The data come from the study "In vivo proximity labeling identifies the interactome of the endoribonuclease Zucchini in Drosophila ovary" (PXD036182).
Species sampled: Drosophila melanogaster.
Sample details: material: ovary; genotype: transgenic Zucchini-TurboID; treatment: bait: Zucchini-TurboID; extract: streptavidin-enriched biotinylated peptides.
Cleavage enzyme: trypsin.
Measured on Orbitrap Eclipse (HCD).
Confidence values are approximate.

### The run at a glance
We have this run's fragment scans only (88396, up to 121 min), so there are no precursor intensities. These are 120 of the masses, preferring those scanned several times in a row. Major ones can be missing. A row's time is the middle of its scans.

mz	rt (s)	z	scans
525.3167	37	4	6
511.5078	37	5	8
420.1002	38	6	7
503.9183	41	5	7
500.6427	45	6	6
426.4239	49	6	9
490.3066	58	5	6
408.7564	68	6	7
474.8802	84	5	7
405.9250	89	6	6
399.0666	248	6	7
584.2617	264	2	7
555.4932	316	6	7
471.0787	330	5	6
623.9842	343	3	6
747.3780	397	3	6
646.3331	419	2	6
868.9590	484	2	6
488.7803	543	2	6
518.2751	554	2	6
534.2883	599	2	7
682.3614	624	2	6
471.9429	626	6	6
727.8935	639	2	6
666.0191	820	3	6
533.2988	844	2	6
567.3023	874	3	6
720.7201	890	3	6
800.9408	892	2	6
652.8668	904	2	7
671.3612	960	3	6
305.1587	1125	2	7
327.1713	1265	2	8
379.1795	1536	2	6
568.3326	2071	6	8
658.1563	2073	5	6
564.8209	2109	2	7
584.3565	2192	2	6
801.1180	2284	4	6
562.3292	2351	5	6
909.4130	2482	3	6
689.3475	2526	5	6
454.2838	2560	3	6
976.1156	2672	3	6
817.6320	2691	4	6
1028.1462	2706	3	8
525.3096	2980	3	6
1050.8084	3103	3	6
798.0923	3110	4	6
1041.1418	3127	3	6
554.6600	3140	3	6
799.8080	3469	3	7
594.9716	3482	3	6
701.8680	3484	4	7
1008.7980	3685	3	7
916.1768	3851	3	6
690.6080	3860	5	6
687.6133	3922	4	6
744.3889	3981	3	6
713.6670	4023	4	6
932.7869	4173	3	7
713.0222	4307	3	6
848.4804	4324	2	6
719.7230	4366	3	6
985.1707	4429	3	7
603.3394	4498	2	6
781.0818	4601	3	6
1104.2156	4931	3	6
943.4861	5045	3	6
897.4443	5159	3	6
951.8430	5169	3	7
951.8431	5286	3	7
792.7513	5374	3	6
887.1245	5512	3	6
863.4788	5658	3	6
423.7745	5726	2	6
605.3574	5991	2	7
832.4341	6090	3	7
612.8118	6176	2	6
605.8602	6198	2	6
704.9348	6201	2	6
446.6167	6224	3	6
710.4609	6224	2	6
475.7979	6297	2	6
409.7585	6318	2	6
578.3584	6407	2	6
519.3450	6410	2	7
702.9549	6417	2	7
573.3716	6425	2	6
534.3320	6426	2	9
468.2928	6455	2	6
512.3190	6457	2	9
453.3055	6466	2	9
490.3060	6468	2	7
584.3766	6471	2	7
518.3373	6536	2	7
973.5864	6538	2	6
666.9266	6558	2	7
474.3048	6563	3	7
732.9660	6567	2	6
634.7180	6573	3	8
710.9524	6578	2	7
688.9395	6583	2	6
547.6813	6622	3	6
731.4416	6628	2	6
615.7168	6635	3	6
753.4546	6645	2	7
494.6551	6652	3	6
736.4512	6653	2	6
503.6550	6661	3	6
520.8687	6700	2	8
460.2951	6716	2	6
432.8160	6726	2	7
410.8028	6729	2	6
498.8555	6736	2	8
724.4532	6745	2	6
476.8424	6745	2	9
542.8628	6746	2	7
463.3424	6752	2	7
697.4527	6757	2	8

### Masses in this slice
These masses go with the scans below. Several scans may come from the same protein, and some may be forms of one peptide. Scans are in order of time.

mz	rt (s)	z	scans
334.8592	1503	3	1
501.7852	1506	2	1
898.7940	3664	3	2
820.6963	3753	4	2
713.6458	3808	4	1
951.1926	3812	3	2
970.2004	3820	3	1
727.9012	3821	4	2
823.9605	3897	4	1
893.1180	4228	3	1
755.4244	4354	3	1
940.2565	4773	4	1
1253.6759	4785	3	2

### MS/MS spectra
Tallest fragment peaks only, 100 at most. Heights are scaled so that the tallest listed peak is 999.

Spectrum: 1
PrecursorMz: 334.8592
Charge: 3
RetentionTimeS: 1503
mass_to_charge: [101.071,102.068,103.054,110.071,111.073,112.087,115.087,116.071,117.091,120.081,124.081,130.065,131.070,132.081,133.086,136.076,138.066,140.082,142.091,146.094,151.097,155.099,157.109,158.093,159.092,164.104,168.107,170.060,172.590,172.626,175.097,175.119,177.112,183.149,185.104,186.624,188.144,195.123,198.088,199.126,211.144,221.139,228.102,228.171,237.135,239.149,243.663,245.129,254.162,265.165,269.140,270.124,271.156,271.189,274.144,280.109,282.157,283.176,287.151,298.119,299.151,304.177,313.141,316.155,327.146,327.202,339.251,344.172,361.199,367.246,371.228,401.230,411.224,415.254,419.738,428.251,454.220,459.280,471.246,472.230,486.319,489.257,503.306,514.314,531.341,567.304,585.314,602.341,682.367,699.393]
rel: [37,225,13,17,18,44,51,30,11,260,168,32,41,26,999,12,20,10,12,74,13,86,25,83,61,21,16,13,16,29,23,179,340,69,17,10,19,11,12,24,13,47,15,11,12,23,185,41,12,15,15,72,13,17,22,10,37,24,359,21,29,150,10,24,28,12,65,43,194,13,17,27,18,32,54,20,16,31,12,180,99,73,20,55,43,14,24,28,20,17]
Best match: FRPLQWR 0.99
From: LD38375p (Dmel\CG7728, Q9VVC9)
Fragment annotation: Q immonium (101.071); R-17 immonium (112.087); F immonium (120.081); y1-18 (157.109); y1-17 (158.093); W immonium (159.092); y2-17^2 (172.590); y1 (175.119); b2-17 (287.151); b2 (304.177); y2-17 (344.172); y2 (361.199); internal RPL (367.246); b3 (401.230); y6-17^2 (419.738); y6^2 (428.251); y3-18 (471.246); y3-17 (472.230); a4 (486.319); y3 (489.257); b4 (514.314); y4-17 (585.314); y4 (602.341); y5-17 (682.367); y5 (699.393)

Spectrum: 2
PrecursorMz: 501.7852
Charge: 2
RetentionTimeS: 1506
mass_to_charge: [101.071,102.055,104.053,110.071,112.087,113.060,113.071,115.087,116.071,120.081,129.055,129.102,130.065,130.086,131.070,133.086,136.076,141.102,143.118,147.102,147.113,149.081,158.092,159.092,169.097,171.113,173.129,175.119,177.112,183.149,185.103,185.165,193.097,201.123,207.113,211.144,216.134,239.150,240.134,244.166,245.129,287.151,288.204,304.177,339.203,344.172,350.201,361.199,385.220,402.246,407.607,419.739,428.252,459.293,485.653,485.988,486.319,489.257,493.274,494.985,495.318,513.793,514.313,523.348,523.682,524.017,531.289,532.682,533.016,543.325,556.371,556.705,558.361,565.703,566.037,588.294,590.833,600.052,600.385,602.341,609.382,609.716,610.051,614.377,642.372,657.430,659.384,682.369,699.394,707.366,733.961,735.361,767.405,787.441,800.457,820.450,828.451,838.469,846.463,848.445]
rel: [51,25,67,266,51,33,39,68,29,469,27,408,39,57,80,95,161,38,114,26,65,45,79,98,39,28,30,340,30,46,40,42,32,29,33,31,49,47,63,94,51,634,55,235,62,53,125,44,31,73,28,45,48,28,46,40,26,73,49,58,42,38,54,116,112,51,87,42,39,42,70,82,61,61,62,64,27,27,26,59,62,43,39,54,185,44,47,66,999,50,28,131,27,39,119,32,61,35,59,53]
The same neutral mass as scan 1, at another charge and at about the same time. The peaks in common include that scan's b2, b4, y1, y2, y3, y4, y5 and y6^2.
Best match: FRPLQWR 0.99
From: LD38375p (Dmel\CG7728, Q9VVC9)
Fragment annotation: Q immonium (101.071); R-17 immonium (112.087); F immonium (120.081); y1-17 (158.092); W immonium (159.092); y1 (175.119); internal PL-28 (183.149); internal PL (211.144); b2-17 (287.151); b2 (304.177); internal PLQ (339.203); y2-17 (344.172); y5^2 (350.201); y2 (361.199); y6-17^2 (419.739); y6^2 (428.252); a4 (486.319); y3 (489.257); prec-17^2 (493.274); b4 (514.313); y4 (602.341); a5 (614.377); b5 (642.372); y5-17 (682.369); y5 (699.394); a6 (800.457); b6 (828.451); y6-17 (838.469)

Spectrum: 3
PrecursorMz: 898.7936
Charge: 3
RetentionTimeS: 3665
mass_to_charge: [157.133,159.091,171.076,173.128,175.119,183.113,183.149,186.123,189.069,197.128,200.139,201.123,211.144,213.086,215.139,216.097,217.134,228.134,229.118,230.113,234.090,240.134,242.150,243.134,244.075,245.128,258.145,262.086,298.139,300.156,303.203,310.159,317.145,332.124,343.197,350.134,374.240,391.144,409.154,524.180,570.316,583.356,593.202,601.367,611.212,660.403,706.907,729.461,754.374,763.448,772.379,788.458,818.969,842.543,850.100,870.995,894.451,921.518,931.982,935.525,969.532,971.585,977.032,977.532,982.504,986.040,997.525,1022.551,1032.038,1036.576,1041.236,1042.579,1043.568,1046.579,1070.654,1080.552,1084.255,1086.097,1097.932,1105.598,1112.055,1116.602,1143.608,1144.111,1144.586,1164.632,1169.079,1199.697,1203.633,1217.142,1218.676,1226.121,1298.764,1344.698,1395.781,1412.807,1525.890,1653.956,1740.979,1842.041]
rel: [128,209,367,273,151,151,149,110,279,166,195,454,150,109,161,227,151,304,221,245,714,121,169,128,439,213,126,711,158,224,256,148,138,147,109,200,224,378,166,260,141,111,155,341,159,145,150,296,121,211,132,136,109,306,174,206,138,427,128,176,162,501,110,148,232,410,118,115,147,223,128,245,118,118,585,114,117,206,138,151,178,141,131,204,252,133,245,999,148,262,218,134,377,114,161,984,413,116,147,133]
Best match: C(cam)TFDSLETSQINVEVELKNLAGVK 0.99
From: IP19012p (CG13084-RA, A9UNF6)
Fragment annotation: internal SL-28 (173.128); internal SL-18 (183.113); internal IN-28 (200.139); internal SL (201.123); internal SQ (216.097); internal IN (228.134); internal VE (229.118); a2 (234.090); internal QI (242.150); b2-18 (244.075); b2 (262.086); y3 (303.203); internal TSQ (317.145); internal FDS-18 (332.124); internal FDS (350.134); y4 (374.240); b3-18 (391.144); b3 (409.154); b4 (524.180); b5-18 (593.202); y6 (601.367); b5 (611.212); y13^2 (706.907); y7 (729.461); y14^2 (763.448); y15-17^2 (818.969); y8 (842.543); y16^2 (870.995); y17^2 (921.518); y9 (971.585); y18-18^2 (977.032); y18-17^2 (977.532); y18^2 (986.040); y19^2 (1042.579); y10 (1070.654); y20^2 (1086.097); y21^2 (1143.608); y21^2+i (1144.111); y11 (1199.697); y22^2 (1217.142); y12 (1298.764); y13-17 (1395.781); y13 (1412.807); y14 (1525.890); y15 (1653.956); y16 (1740.979); y17 (1842.041)
Probably co-isolated: LESISRSPVFSLTNQTFQGLTTIR, charge 3, m/z 899.15; its peaks: y1 (175.119); b2 (243.134); y6 (660.403); y7 (788.458); y8 (935.525); b9 (969.532); y9 (1036.576); b10 (1116.602); y10 (1164.632); b11 (1203.633)

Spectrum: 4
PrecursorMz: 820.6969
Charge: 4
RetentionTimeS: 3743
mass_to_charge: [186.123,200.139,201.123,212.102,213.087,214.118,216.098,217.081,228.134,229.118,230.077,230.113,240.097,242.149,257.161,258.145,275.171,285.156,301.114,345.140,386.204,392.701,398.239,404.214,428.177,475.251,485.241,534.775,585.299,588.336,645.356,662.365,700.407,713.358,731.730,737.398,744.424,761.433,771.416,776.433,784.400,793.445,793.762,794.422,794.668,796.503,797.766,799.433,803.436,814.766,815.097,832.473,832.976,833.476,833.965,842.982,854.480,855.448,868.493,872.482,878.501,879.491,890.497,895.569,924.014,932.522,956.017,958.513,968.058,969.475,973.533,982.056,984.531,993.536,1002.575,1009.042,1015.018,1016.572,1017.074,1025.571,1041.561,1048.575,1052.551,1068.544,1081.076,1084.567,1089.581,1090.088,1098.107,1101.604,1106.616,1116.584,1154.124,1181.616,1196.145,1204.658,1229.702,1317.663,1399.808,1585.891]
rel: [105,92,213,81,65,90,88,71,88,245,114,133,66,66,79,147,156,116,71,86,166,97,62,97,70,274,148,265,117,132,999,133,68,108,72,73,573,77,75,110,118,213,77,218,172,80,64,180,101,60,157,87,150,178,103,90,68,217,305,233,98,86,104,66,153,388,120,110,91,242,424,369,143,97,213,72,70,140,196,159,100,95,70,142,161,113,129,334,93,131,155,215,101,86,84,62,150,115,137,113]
Best match: DNAKGVQAANVLLTRIAQVSEQTQVGLAEQK 0.99
From: IP19012p (CG13084-RA, A9UNF6)
Fragment annotation: internal KG (186.123); internal AK (200.139); internal QT-18 (212.102); internal NV (214.118); internal SE (217.081); internal VQ (228.134); b2 (230.077); internal QT (230.113); internal GLA (242.149); y2-18 (257.161); y2-17 (258.145); y2 (275.171); internal GVQ (285.156); b3 (301.114); internal SEQ (345.140); y3-18 (386.204); b8^2 (392.701); internal ANVL (398.239); y3 (404.214); y4 (475.251); b10^2 (485.241); b11^2 (534.775); b6 (585.299); y5 (588.336); y6 (645.356); b7 (713.358); y7 (744.424); b15^2 (776.433); b8 (784.400); b23^3 (803.436); b16^2 (832.976); b16^2+i (833.476); y8-18 (854.480); b17^2 (868.493); y8 (872.482); b18-17^2 (924.014); b18^2 (932.522); b10 (969.475); y9 (973.533); b19^2 (982.056); y18-18^2 (984.531); y18^2 (993.536); b20-18^2 (1016.572); b20-18^2+i (1017.074); b20^2 (1025.571); y19-17^2 (1041.561); b11 (1068.544); y10-17 (1084.567); b21^2 (1090.088); y20-17^2 (1098.107); y20^2 (1106.616); b22^2 (1154.124); b12 (1181.616); b23-17^2 (1196.145); b23^2 (1204.658); y12 (1317.663)

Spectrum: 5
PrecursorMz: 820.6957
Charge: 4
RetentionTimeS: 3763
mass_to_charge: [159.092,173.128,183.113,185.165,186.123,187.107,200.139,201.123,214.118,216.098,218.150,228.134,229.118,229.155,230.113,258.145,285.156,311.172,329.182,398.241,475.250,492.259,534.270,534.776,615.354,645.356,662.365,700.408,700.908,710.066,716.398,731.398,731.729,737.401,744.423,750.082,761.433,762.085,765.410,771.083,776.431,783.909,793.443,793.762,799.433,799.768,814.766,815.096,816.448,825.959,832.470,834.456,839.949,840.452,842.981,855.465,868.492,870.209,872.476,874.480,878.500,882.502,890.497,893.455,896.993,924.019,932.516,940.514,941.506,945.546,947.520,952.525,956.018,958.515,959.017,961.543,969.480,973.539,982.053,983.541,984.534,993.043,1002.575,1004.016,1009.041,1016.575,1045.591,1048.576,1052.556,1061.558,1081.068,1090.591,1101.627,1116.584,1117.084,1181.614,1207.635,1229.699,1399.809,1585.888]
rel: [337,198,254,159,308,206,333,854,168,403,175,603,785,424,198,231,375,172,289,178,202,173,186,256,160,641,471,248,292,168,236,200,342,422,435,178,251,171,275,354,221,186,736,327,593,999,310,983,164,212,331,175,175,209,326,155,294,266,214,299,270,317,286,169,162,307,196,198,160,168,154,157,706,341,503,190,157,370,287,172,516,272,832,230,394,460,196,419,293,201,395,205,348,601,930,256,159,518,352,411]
The same precursor as scan 4 and at about the same time. Recurring here: that scan's b17^2, b18^2, b19^2, y4, y6, y7, y8 and y9.
Best match: DNAKGVQAANVLLTRIAQVSEQTQVGLAEQK 0.90
From: IP19012p (CG13084-RA, A9UNF6)
Fragment annotation: y2-17 (258.145); y4 (475.250); b11^2 (534.776); y6 (645.356); y7 (744.423); b15^2 (776.431); prec-17^4 (816.448); y8-17 (855.465); b17^2 (868.492); y8 (872.476); b18-17^2 (924.019); b18^2 (932.516); b10 (969.480); y9 (973.539); b19^2 (982.053); y18-18^2 (984.534); b20-18^2 (1016.575); b12 (1181.614)

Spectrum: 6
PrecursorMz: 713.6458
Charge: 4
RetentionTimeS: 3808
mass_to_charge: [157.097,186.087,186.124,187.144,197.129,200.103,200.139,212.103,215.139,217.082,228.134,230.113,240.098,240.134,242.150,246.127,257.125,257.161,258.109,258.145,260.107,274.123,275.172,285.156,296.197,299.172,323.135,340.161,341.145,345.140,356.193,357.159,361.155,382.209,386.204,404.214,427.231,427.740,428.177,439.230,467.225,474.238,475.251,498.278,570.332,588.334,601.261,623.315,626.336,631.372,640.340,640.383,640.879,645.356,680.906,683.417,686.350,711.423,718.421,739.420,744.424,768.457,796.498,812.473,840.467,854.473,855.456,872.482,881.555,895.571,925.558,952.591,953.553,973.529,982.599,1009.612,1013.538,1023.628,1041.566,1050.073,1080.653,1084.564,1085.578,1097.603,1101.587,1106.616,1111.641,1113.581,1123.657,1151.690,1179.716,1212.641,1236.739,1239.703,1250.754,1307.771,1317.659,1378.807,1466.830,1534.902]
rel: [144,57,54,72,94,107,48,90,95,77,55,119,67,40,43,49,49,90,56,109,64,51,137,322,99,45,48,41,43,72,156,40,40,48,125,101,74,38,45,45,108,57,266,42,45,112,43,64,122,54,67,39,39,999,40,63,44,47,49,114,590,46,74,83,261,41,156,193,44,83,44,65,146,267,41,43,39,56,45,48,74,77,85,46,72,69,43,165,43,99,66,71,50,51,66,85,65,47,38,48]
Relative to scan 5, this peptide measures about 428.20 Da lighter. Recurring here: scan 5's y4, y6, y7, y8 and y9. Moved by the same mass, divided by the ion's charge: that scan's b18^2 to 718.421 (b14^2 here).
Best match: GVQAANVLLTRIAQVSEQTQVGLAEQK 0.99
From: IP19012p (CG13084-RA, A9UNF6)
Fragment annotation: b2 (157.097); internal AN (186.087); internal LT-28 (187.144); internal LT-18 (197.129); internal QA (200.103); internal VQ-28 (200.139); internal QT-18 (212.103); internal LT (215.139); internal SE (217.082); internal VQ (228.134); internal QT (230.113); internal EQ-18 (240.098); internal GLA (242.150); internal AAN (257.125); a3 (257.161); internal EQ (258.109); y2-17 (258.145); y2 (275.172); b3 (285.156); internal VQA (299.172); internal SEQ (345.140); b4 (356.193); y3-18 (386.204); y3 (404.214); b5 (427.231); y8-18^2 (427.740); y4 (475.251); y5 (588.334); b7-17 (623.315); b7 (640.340); y6 (645.356); b14^2 (718.421); y7 (744.424); y8-18 (854.473); y8-17 (855.456); y8 (872.482); y9 (973.529); y19-17^2 (1041.566); y19^2 (1050.073); y10-17 (1084.564); y20-18^2 (1097.603); y10 (1101.587); y20^2 (1106.616); b11 (1123.657); b12 (1236.739); b13 (1307.771); y12 (1317.659); b15 (1534.902)

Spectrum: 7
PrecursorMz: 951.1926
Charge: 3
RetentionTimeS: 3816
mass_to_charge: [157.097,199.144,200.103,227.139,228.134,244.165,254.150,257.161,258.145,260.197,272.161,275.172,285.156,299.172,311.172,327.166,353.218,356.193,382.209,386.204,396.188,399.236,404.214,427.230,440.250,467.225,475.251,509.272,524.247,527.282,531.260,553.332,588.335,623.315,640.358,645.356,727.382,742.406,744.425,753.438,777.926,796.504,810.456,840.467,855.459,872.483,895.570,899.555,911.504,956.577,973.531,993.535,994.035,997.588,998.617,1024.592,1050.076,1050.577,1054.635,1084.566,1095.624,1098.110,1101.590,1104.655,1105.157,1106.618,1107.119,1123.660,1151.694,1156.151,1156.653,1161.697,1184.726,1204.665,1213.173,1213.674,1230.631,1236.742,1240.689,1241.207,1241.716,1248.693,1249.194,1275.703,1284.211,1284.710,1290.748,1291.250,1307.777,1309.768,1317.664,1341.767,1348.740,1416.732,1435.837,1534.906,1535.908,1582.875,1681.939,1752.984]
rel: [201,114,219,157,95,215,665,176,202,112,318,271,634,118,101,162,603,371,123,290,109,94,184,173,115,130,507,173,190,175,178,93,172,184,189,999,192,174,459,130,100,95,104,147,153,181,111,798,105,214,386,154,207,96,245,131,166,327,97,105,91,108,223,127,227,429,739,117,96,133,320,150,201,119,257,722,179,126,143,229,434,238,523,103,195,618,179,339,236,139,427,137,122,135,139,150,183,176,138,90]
Same neutral mass as scan 6, at another charge and at about the same time. The peaks in common include that scan's y6, y7, y8, y9, y10, y12, y19^2 and y20^2.
Best match: GVQAANVLLTRIAQVSEQTQVGLAEQK 0.99
From: IP19012p (CG13084-RA, A9UNF6)
Fragment annotation: b2 (157.097); internal QA (200.103); internal VQ (228.134); a3 (257.161); y2-17 (258.145); y2 (275.172); b3 (285.156); internal VQA (299.172); b4 (356.193); y3-18 (386.204); a5 (399.236); y3 (404.214); b5 (427.230); y4 (475.251); b6-17 (524.247); b11-18^2 (553.332); y5 (588.335); b7-17 (623.315); y6 (645.356); y7 (744.425); y8-17 (855.459); y8 (872.483); y9 (973.531); y18^2 (993.535); y18^2+i (994.035); y19^2 (1050.076); y19^2+i (1050.577); y10-17 (1084.566); y20-17^2 (1098.110); y10 (1101.590); y20^2 (1106.618); y20^2+i (1107.119); b11 (1123.660); y21^2 (1156.151); y21^2+i (1156.653); y22-17^2 (1204.665); y22^2 (1213.173); y22^2+i (1213.674); y11 (1230.631); b12 (1236.742); y23^2 (1248.693); y23^2+i (1249.194); y24-17^2 (1275.703); y24^2 (1284.211); b13-17 (1290.748); b13 (1307.777); y12 (1317.664); y13 (1416.732); b14 (1435.837); b15 (1534.906); b15+i (1535.908)

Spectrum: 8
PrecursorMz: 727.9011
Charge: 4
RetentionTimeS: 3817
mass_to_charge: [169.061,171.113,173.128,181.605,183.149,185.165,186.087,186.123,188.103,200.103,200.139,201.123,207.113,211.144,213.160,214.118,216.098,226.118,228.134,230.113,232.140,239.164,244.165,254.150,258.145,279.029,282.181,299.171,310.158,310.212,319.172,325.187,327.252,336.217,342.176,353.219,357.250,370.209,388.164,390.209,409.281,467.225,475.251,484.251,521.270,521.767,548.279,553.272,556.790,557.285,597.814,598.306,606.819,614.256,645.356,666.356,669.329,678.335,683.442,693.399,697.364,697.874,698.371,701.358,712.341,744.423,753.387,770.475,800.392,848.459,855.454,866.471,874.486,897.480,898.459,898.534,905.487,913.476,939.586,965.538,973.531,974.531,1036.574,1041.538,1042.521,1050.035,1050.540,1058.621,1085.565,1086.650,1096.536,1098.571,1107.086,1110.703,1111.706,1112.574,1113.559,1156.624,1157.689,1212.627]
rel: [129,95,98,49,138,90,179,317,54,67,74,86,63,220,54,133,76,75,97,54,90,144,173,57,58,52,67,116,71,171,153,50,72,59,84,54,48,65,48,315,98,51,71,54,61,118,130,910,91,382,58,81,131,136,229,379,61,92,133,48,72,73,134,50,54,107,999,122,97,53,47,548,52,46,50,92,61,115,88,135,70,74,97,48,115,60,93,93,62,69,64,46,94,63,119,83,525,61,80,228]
Best match: (cam)-GVQAANVLLTRIAQVSEQTQVGLAEQK 0.40
From: IP19012p (CG13084-RA, A9UNF6), if the peptide is right
Fragment annotation: a2 (186.123); b2 (214.118); y2-17 (258.145); b3 (342.176); b5-17 (467.225); y4 (475.251); b5 (484.251); y11-18^2 (606.819); y6 (645.356); b7 (697.364); y7 (744.423); y8-17 (855.454); y9 (973.531); y9+i (974.531); y11-18 (1212.627)

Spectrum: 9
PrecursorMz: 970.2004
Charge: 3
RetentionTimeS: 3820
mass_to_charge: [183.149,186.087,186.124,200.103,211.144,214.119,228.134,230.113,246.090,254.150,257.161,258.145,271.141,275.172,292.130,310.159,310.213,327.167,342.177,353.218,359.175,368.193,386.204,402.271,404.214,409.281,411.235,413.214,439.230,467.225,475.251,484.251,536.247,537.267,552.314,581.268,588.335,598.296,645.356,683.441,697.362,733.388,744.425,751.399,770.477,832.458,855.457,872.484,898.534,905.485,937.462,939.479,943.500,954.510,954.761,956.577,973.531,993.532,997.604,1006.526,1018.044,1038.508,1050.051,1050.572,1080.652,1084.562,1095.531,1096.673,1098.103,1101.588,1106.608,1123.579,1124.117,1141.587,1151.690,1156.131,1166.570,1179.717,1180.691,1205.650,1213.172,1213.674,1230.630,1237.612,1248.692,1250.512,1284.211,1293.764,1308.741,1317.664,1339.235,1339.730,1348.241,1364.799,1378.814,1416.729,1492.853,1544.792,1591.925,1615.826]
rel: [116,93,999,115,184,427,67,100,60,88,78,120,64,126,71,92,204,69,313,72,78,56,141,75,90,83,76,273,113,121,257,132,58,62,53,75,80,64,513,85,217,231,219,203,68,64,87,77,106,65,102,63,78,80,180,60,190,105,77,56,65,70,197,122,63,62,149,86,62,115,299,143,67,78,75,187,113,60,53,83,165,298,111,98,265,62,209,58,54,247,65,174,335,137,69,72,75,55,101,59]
Compared with scan 7, this peptide measures about 57.02 Da heavier. The peaks in common include scan 7's y10, y11, y12, y13, y18^2, y22^2, y23^2 and y24^2. Shifted by that mass: that scan's b2 to 214.119, b3 to 342.177, b4 to 413.214, b5 to 484.251, b12 to 1293.764.
Best match: (cam)-GVQAANVLLTRIAQVSEQTQVGLAEQK 0.70
From: IP19012p (CG13084-RA, A9UNF6), if the peptide is right
Fragment annotation: internal AN (186.087); a2 (186.124); internal QA (200.103); b2 (214.119); internal VQ (228.134); internal QT (230.113); y2-18 (257.161); y2-17 (258.145); internal QAA (271.141); y2 (275.172); b3 (342.177); y3-18 (386.204); y3 (404.214); b4 (413.214); b5-17 (467.225); y4 (475.251); b5 (484.251); b6-17 (581.268); y5 (588.335); b6 (598.296); y6 (645.356); b7 (697.362); y7 (744.425); y8-17 (855.457); y8 (872.484); y9 (973.531); y18^2 (993.532); y10-17 (1084.562); y20-17^2 (1098.103); y10 (1101.588); b21-17^2 (1124.117); y22^2 (1213.172); y22^2+i (1213.674); y11 (1230.630); y23^2 (1248.692); y24^2 (1284.211); b12 (1293.764); y12 (1317.664); y25-18^2 (1339.235); y25-17^2 (1339.730); y25^2 (1348.241); b13 (1364.799); y13 (1416.729); b14 (1492.853); y14 (1544.792); b15 (1591.925); y15 (1615.826)

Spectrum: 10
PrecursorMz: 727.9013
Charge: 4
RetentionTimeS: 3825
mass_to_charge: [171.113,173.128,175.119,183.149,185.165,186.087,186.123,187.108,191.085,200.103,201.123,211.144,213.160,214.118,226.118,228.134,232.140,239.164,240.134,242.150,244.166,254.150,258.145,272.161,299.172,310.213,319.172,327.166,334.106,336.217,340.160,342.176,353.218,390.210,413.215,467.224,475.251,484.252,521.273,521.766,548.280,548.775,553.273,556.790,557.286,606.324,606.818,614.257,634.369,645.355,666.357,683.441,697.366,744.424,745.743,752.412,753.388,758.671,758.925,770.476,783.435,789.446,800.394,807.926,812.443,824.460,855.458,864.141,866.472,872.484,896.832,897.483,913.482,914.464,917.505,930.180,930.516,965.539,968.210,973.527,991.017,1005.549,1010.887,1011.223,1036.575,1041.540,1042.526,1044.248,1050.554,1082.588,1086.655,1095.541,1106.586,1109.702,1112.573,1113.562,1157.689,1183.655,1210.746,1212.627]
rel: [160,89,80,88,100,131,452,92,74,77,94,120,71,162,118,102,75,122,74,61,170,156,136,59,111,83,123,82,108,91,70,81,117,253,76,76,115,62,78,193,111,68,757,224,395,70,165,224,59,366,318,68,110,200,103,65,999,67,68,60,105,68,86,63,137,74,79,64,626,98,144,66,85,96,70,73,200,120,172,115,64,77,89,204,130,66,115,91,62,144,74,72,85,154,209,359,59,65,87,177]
Best match: (cam)-GVQAANVLLTRIAQVSEQTQVGLAEQK 0.40
From: IP19012p (CG13084-RA, A9UNF6), if the peptide is right
Fragment annotation: a2 (186.123); b2 (214.118); y2-17 (258.145); b3 (342.176); b4 (413.215); b5-17 (467.224); y4 (475.251); b5 (484.252); y11-18^2 (606.818); y6 (645.355); b7 (697.366); y7 (744.424); y8-17 (855.458); y8 (872.484); y9 (973.527); y11-18 (1212.627)

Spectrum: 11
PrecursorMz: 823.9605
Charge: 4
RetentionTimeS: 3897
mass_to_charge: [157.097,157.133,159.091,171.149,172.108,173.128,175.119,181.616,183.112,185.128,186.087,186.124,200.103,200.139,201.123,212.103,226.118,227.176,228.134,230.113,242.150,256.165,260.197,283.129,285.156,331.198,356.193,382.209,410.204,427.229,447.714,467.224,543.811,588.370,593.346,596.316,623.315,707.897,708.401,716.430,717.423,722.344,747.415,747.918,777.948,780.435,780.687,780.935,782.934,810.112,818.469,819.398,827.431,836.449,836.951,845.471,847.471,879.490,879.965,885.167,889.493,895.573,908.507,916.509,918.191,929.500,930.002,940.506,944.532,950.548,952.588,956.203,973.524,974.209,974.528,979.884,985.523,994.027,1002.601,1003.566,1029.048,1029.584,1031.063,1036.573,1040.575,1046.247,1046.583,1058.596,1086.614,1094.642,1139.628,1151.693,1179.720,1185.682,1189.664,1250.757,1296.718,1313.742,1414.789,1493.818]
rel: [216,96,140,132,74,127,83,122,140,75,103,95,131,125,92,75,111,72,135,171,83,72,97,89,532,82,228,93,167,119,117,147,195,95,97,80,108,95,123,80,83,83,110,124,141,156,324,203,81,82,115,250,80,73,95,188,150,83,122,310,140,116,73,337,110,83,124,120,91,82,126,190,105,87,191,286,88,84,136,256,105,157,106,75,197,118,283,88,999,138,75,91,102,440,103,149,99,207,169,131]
Against scan 7, this peptide measures about 441.26 Da heavier. Shared peaks include that scan's b2, b3, b4 and b5. Shifted by that mass: that scan's y2 to 716.430 (y6 here), y3 to 845.471 (y7 here), y4 to 916.509 (y8 here), y5 to 1029.584 (y9 here), y6 to 1086.614 (y10 here).
Best match: GVQAANVLLTRIAQVSEQTQVGLAEQKEALK 0.99
From: IP19012p (CG13084-RA, A9UNF6)
Fragment annotation: b2 (157.097); internal IA-28 (157.133); internal QA-28 (172.108); internal IA (185.128); internal AN (186.087); internal QA (200.103); internal VQ-28 (200.139); internal QT-18 (212.103); internal LL (227.176); internal VQ (228.134); internal QT (230.113); internal GLA (242.150); y2 (260.197); b3 (285.156); b4 (356.193); b5-17 (410.204); b5 (427.229); y10^2 (543.811); y5 (588.370); y11^2 (593.346); b7-17 (623.315); y13^2 (707.897); y13^2+i (708.401); y6 (716.430); y15^2 (836.449); y15^2+i (836.951); y7 (845.471); y23^3 (847.471); y16^2 (879.965); y24^3 (885.167); y8 (916.509); y25^3 (918.191); y17^2 (929.500); y17^2+i (930.002); y26^3 (956.203); y27^3 (979.884); y28^3 (1003.566); y19^2 (1029.048); y9 (1029.584); y29^3 (1046.247); y29^3+i (1046.583); y10 (1086.614); y11 (1185.682); y12-17 (1296.718); y12 (1313.742); y13 (1414.789)

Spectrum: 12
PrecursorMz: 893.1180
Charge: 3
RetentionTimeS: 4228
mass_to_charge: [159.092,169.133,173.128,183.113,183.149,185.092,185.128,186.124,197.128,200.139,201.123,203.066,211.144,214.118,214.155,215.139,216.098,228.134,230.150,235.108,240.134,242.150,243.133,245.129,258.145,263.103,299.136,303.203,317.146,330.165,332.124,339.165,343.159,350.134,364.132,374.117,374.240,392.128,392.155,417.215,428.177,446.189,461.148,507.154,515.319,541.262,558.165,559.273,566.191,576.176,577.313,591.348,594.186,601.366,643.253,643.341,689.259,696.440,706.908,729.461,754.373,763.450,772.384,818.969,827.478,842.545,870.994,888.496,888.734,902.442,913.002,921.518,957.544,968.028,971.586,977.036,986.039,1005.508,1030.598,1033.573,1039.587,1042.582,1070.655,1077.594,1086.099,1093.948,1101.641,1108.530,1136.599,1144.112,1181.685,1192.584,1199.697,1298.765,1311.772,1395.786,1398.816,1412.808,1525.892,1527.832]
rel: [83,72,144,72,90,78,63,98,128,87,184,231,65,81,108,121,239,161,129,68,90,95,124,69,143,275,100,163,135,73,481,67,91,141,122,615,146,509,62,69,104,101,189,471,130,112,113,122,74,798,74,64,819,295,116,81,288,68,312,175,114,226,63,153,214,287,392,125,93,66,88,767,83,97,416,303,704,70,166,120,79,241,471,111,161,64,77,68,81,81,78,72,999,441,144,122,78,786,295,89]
Relative to scan 3, the neutral mass is about 17.03 Da lighter. The peaks in common include scan 3's y13^2, y14, y14^2, y16^2, y17^2, y18^2, y19^2 and y20^2. Moved by the same mass: that scan's b3 to 392.128, b4 to 507.154, b5 to 594.186.
Best match: C(pyrocam)TFDSLETSQINVEVELKNLAGVK 0.70
From: IP19012p (CG13084-RA, A9UNF6), if the peptide is right
Fragment annotation: internal SL-28 (173.128); internal SL-18 (183.113); internal LA (185.128); internal NV-28 (186.124); internal IN-28 (200.139); internal SL (201.123); internal DS (203.066); internal NV (214.118); internal QI-28 (214.155); internal LE-28 (215.139); internal SQ (216.098); internal IN (228.134); internal FD-28 (235.108); internal QI (242.150); internal LE (243.133); internal FD (263.103); internal TSQ-18 (299.136); y3 (303.203); internal TSQ (317.146); internal SLE (330.165); internal FDS-18 (332.124); internal NVE (343.159); internal FDS (350.134); a3 (364.132); b3-18 (374.117); y4 (374.240); b3 (392.128); internal ETSQ (446.189); b4 (507.154); a5 (566.191); b5-18 (576.176); y11-18^2 (591.348); b5 (594.186); y6 (601.366); b6-18 (689.259); y13^2 (706.908); y7 (729.461); y14^2 (763.450); y15-17^2 (818.969); y15^2 (827.478); y8 (842.545); y16^2 (870.994); y17-17^2 (913.002); y17^2 (921.518); y9 (971.586); y18-18^2 (977.036); y18^2 (986.039); y19-18^2 (1033.573); y19^2 (1042.582); y10 (1070.655); y20-17^2 (1077.594); y20^2 (1086.099); y11-18 (1181.685); y11 (1199.697); y12 (1298.765); y13-17 (1395.786); y13 (1412.808); y14 (1525.892)

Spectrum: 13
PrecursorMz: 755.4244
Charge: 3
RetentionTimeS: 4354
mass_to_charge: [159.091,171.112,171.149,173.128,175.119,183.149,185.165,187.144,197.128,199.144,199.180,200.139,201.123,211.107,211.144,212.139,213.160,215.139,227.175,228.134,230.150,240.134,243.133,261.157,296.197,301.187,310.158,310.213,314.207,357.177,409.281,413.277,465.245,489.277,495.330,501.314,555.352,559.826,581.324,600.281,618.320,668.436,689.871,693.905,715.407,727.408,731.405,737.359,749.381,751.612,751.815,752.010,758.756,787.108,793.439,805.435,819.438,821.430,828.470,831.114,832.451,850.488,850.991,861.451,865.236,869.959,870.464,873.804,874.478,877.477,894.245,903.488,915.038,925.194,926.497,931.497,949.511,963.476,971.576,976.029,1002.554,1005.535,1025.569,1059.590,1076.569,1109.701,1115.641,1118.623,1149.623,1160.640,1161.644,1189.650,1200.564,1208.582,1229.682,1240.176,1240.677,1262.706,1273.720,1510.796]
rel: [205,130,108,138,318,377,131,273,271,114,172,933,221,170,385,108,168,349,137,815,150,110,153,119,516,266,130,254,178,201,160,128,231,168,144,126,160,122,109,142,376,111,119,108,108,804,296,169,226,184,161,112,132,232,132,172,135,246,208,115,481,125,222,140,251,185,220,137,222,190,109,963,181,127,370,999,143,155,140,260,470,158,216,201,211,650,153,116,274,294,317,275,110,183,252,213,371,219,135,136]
Best match: LTVVLEVGSHNLVATLENLSR 0.99
From: IP19012p (CG13084-RA, A9UNF6)
Fragment annotation: y1 (175.119); a2 (187.144); b2-18 (197.128); b2 (215.139); b3-18 (296.197); b3 (314.207); b4 (413.277); y4 (489.277); y5 (618.320); y6 (731.405); y15^2 (805.435); y7 (832.451); y16-17^2 (861.451); y16^2 (869.959); y16^2+i (870.464); y8 (903.488); y17^2 (926.497); y18^2 (976.029); y9 (1002.554); y19^2 (1025.569); y10 (1115.641); b11 (1149.623); y11 (1229.682); b12 (1262.706); y14 (1510.796)
Probably co-isolated: VQEYKDSLILKAELLITKGFPENIVR, charge 4, m/z 754.93; its peaks: b2 (228.134); b3 (357.177); y4 (501.314); y6 (727.408); y7 (874.478); y8 (931.497); b8 (963.476); y9 (1059.590); y10 (1160.640); b10 (1189.650); y11 (1273.720)

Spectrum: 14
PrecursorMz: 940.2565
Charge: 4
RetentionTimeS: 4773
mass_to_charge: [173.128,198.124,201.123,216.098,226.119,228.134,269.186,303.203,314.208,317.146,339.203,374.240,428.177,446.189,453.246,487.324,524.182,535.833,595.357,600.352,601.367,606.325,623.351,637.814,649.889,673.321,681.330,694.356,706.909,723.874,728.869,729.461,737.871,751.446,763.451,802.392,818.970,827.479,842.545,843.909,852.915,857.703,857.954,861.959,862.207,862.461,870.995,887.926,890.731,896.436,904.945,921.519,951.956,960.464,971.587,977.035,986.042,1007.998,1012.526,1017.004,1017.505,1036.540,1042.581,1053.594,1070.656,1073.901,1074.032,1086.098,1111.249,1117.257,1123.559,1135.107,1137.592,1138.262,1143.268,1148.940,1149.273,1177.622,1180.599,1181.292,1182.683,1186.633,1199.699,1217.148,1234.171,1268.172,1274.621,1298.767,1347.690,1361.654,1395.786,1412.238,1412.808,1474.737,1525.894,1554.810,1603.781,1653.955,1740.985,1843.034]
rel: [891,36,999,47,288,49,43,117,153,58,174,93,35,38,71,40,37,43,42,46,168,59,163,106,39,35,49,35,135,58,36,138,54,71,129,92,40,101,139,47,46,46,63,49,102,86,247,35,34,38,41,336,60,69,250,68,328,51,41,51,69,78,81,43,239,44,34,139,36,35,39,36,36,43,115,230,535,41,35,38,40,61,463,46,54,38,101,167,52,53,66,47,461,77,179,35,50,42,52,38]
Against scan 3, the neutral mass is about 1063.64 Da heavier. The peaks in common include that scan's y15, y16, y16^2, y17^2, y18^2, y19^2, y20^2 and y22^2.
Best match: TVLPQLNGLKC(cam)TFDSLETSQINVEVELKNLAGVK 0.99
From: IP19012p (CG13084-RA, A9UNF6)
Fragment annotation: a2 (173.128); internal PQ-28 (198.124); b2 (201.123); internal SQ (216.098); internal PQ (226.119); internal LN (228.134); y3 (303.203); b3 (314.208); internal TSQ (317.146); internal LPQ (339.203); y4 (374.240); internal ETSQ (446.189); internal PQLN (453.246); y5 (487.324); internal C(cam)TFD (524.182); y10^2 (535.833); y11^2 (600.352); y6 (601.367); internal PQLNGL (623.351); y12^2 (649.889); y13^2 (706.909); y7 (729.461); y14^2 (763.451); y15-17^2 (818.970); y15^2 (827.479); y8 (842.545); y31^4 (861.959); y31^4+i (862.207); y31^4+2i (862.461); y16^2 (870.995); y17^2 (921.519); y9 (971.587); y18-18^2 (977.035); y18^2 (986.042); y19^2 (1042.581); y10 (1070.656); y29^3 (1073.901); y20^2 (1086.098); y21-17^2 (1135.107); y31^3 (1148.940); y31^3+i (1149.273); y11-17 (1182.683); y32^3 (1186.633); y11 (1199.699); y22^2 (1217.148); y12 (1298.767); y24^2 (1347.690); y13-17 (1395.786); y13 (1412.808); y14 (1525.894); y15 (1653.955); y16 (1740.985)

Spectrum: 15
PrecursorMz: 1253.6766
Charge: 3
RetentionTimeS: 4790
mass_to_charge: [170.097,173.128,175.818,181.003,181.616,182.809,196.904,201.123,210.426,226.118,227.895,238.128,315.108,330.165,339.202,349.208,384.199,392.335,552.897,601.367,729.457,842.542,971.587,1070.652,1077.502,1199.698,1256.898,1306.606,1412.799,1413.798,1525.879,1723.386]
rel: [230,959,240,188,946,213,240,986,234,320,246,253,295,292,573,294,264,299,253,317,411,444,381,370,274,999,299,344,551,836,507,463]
Best match: TVLPQLNGLKC(cam)TFDSLETSQINVEVELKNLAGVK with an M+1 precursor 0.55 or TVLPQLN(deam)GLKC(cam)TFDSLETSQINVEVELKNLAGVK 0.30
The 1 Da shift has two readings: isotope or deamidation.
From: IP19012p (CG13084-RA, A9UNF6)
Fragment annotation under the best match: a2 (173.128); b2 (201.123); internal PQ (226.118); internal SLE (330.165); internal LPQ (339.202); y6 (601.367); y7 (729.457); y8 (842.542); y9 (971.587); y10 (1070.652); y11 (1199.698); y13 (1412.799); y13+i (1413.798); y14 (1525.879)

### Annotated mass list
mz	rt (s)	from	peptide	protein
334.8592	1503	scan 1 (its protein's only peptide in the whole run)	FRPLQWR	LD38375p (Q9VVC9) (rests on one peptide)
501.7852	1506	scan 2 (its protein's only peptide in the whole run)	FRPLQWR	LD38375p (Q9VVC9) (rests on one peptide)
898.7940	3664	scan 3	C(cam)TFDSLETSQINVEVELKNLAGVK	IP19012p (A9UNF6)
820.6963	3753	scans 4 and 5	DNAKGVQAANVLLTRIAQVSEQTQVGLAEQK	IP19012p (A9UNF6)
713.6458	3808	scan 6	GVQAANVLLTRIAQVSEQTQVGLAEQK	IP19012p (A9UNF6)
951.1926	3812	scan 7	GVQAANVLLTRIAQVSEQTQVGLAEQK	IP19012p (A9UNF6)
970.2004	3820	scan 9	(cam)-GVQAANVLLTRIAQVSEQTQVGLAEQK (uncertain)	IP19012p (A9UNF6), if the peptide is right
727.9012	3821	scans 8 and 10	(cam)-GVQAANVLLTRIAQVSEQTQVGLAEQK (only a guess)	IP19012p (A9UNF6), if the peptide is right
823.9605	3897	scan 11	GVQAANVLLTRIAQVSEQTQVGLAEQKEALK	IP19012p (A9UNF6)
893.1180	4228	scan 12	C(pyrocam)TFDSLETSQINVEVELKNLAGVK (uncertain)	IP19012p (A9UNF6), if the peptide is right
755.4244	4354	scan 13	LTVVLEVGSHNLVATLENLSR	IP19012p (A9UNF6)
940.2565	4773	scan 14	TVLPQLNGLKC(cam)TFDSLETSQINVEVELKNLAGVK	IP19012p (A9UNF6)
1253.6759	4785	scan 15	TVLPQLNGLKC(cam)TFDSLETSQINVEVELKNLAGVK with an M+1 precursor (uncertain)	IP19012p (A9UNF6)

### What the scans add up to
- Scans 3, 4, 5, 6, 7, 11, 13, 14 and 15: 6 peptides of IP19012p (CG13084-RA, A9UNF6). These scans cover residues 43-77, 89-109 and 171-204 of its 468 residues. Scans 8, 9, 10 and 12 may belong here too.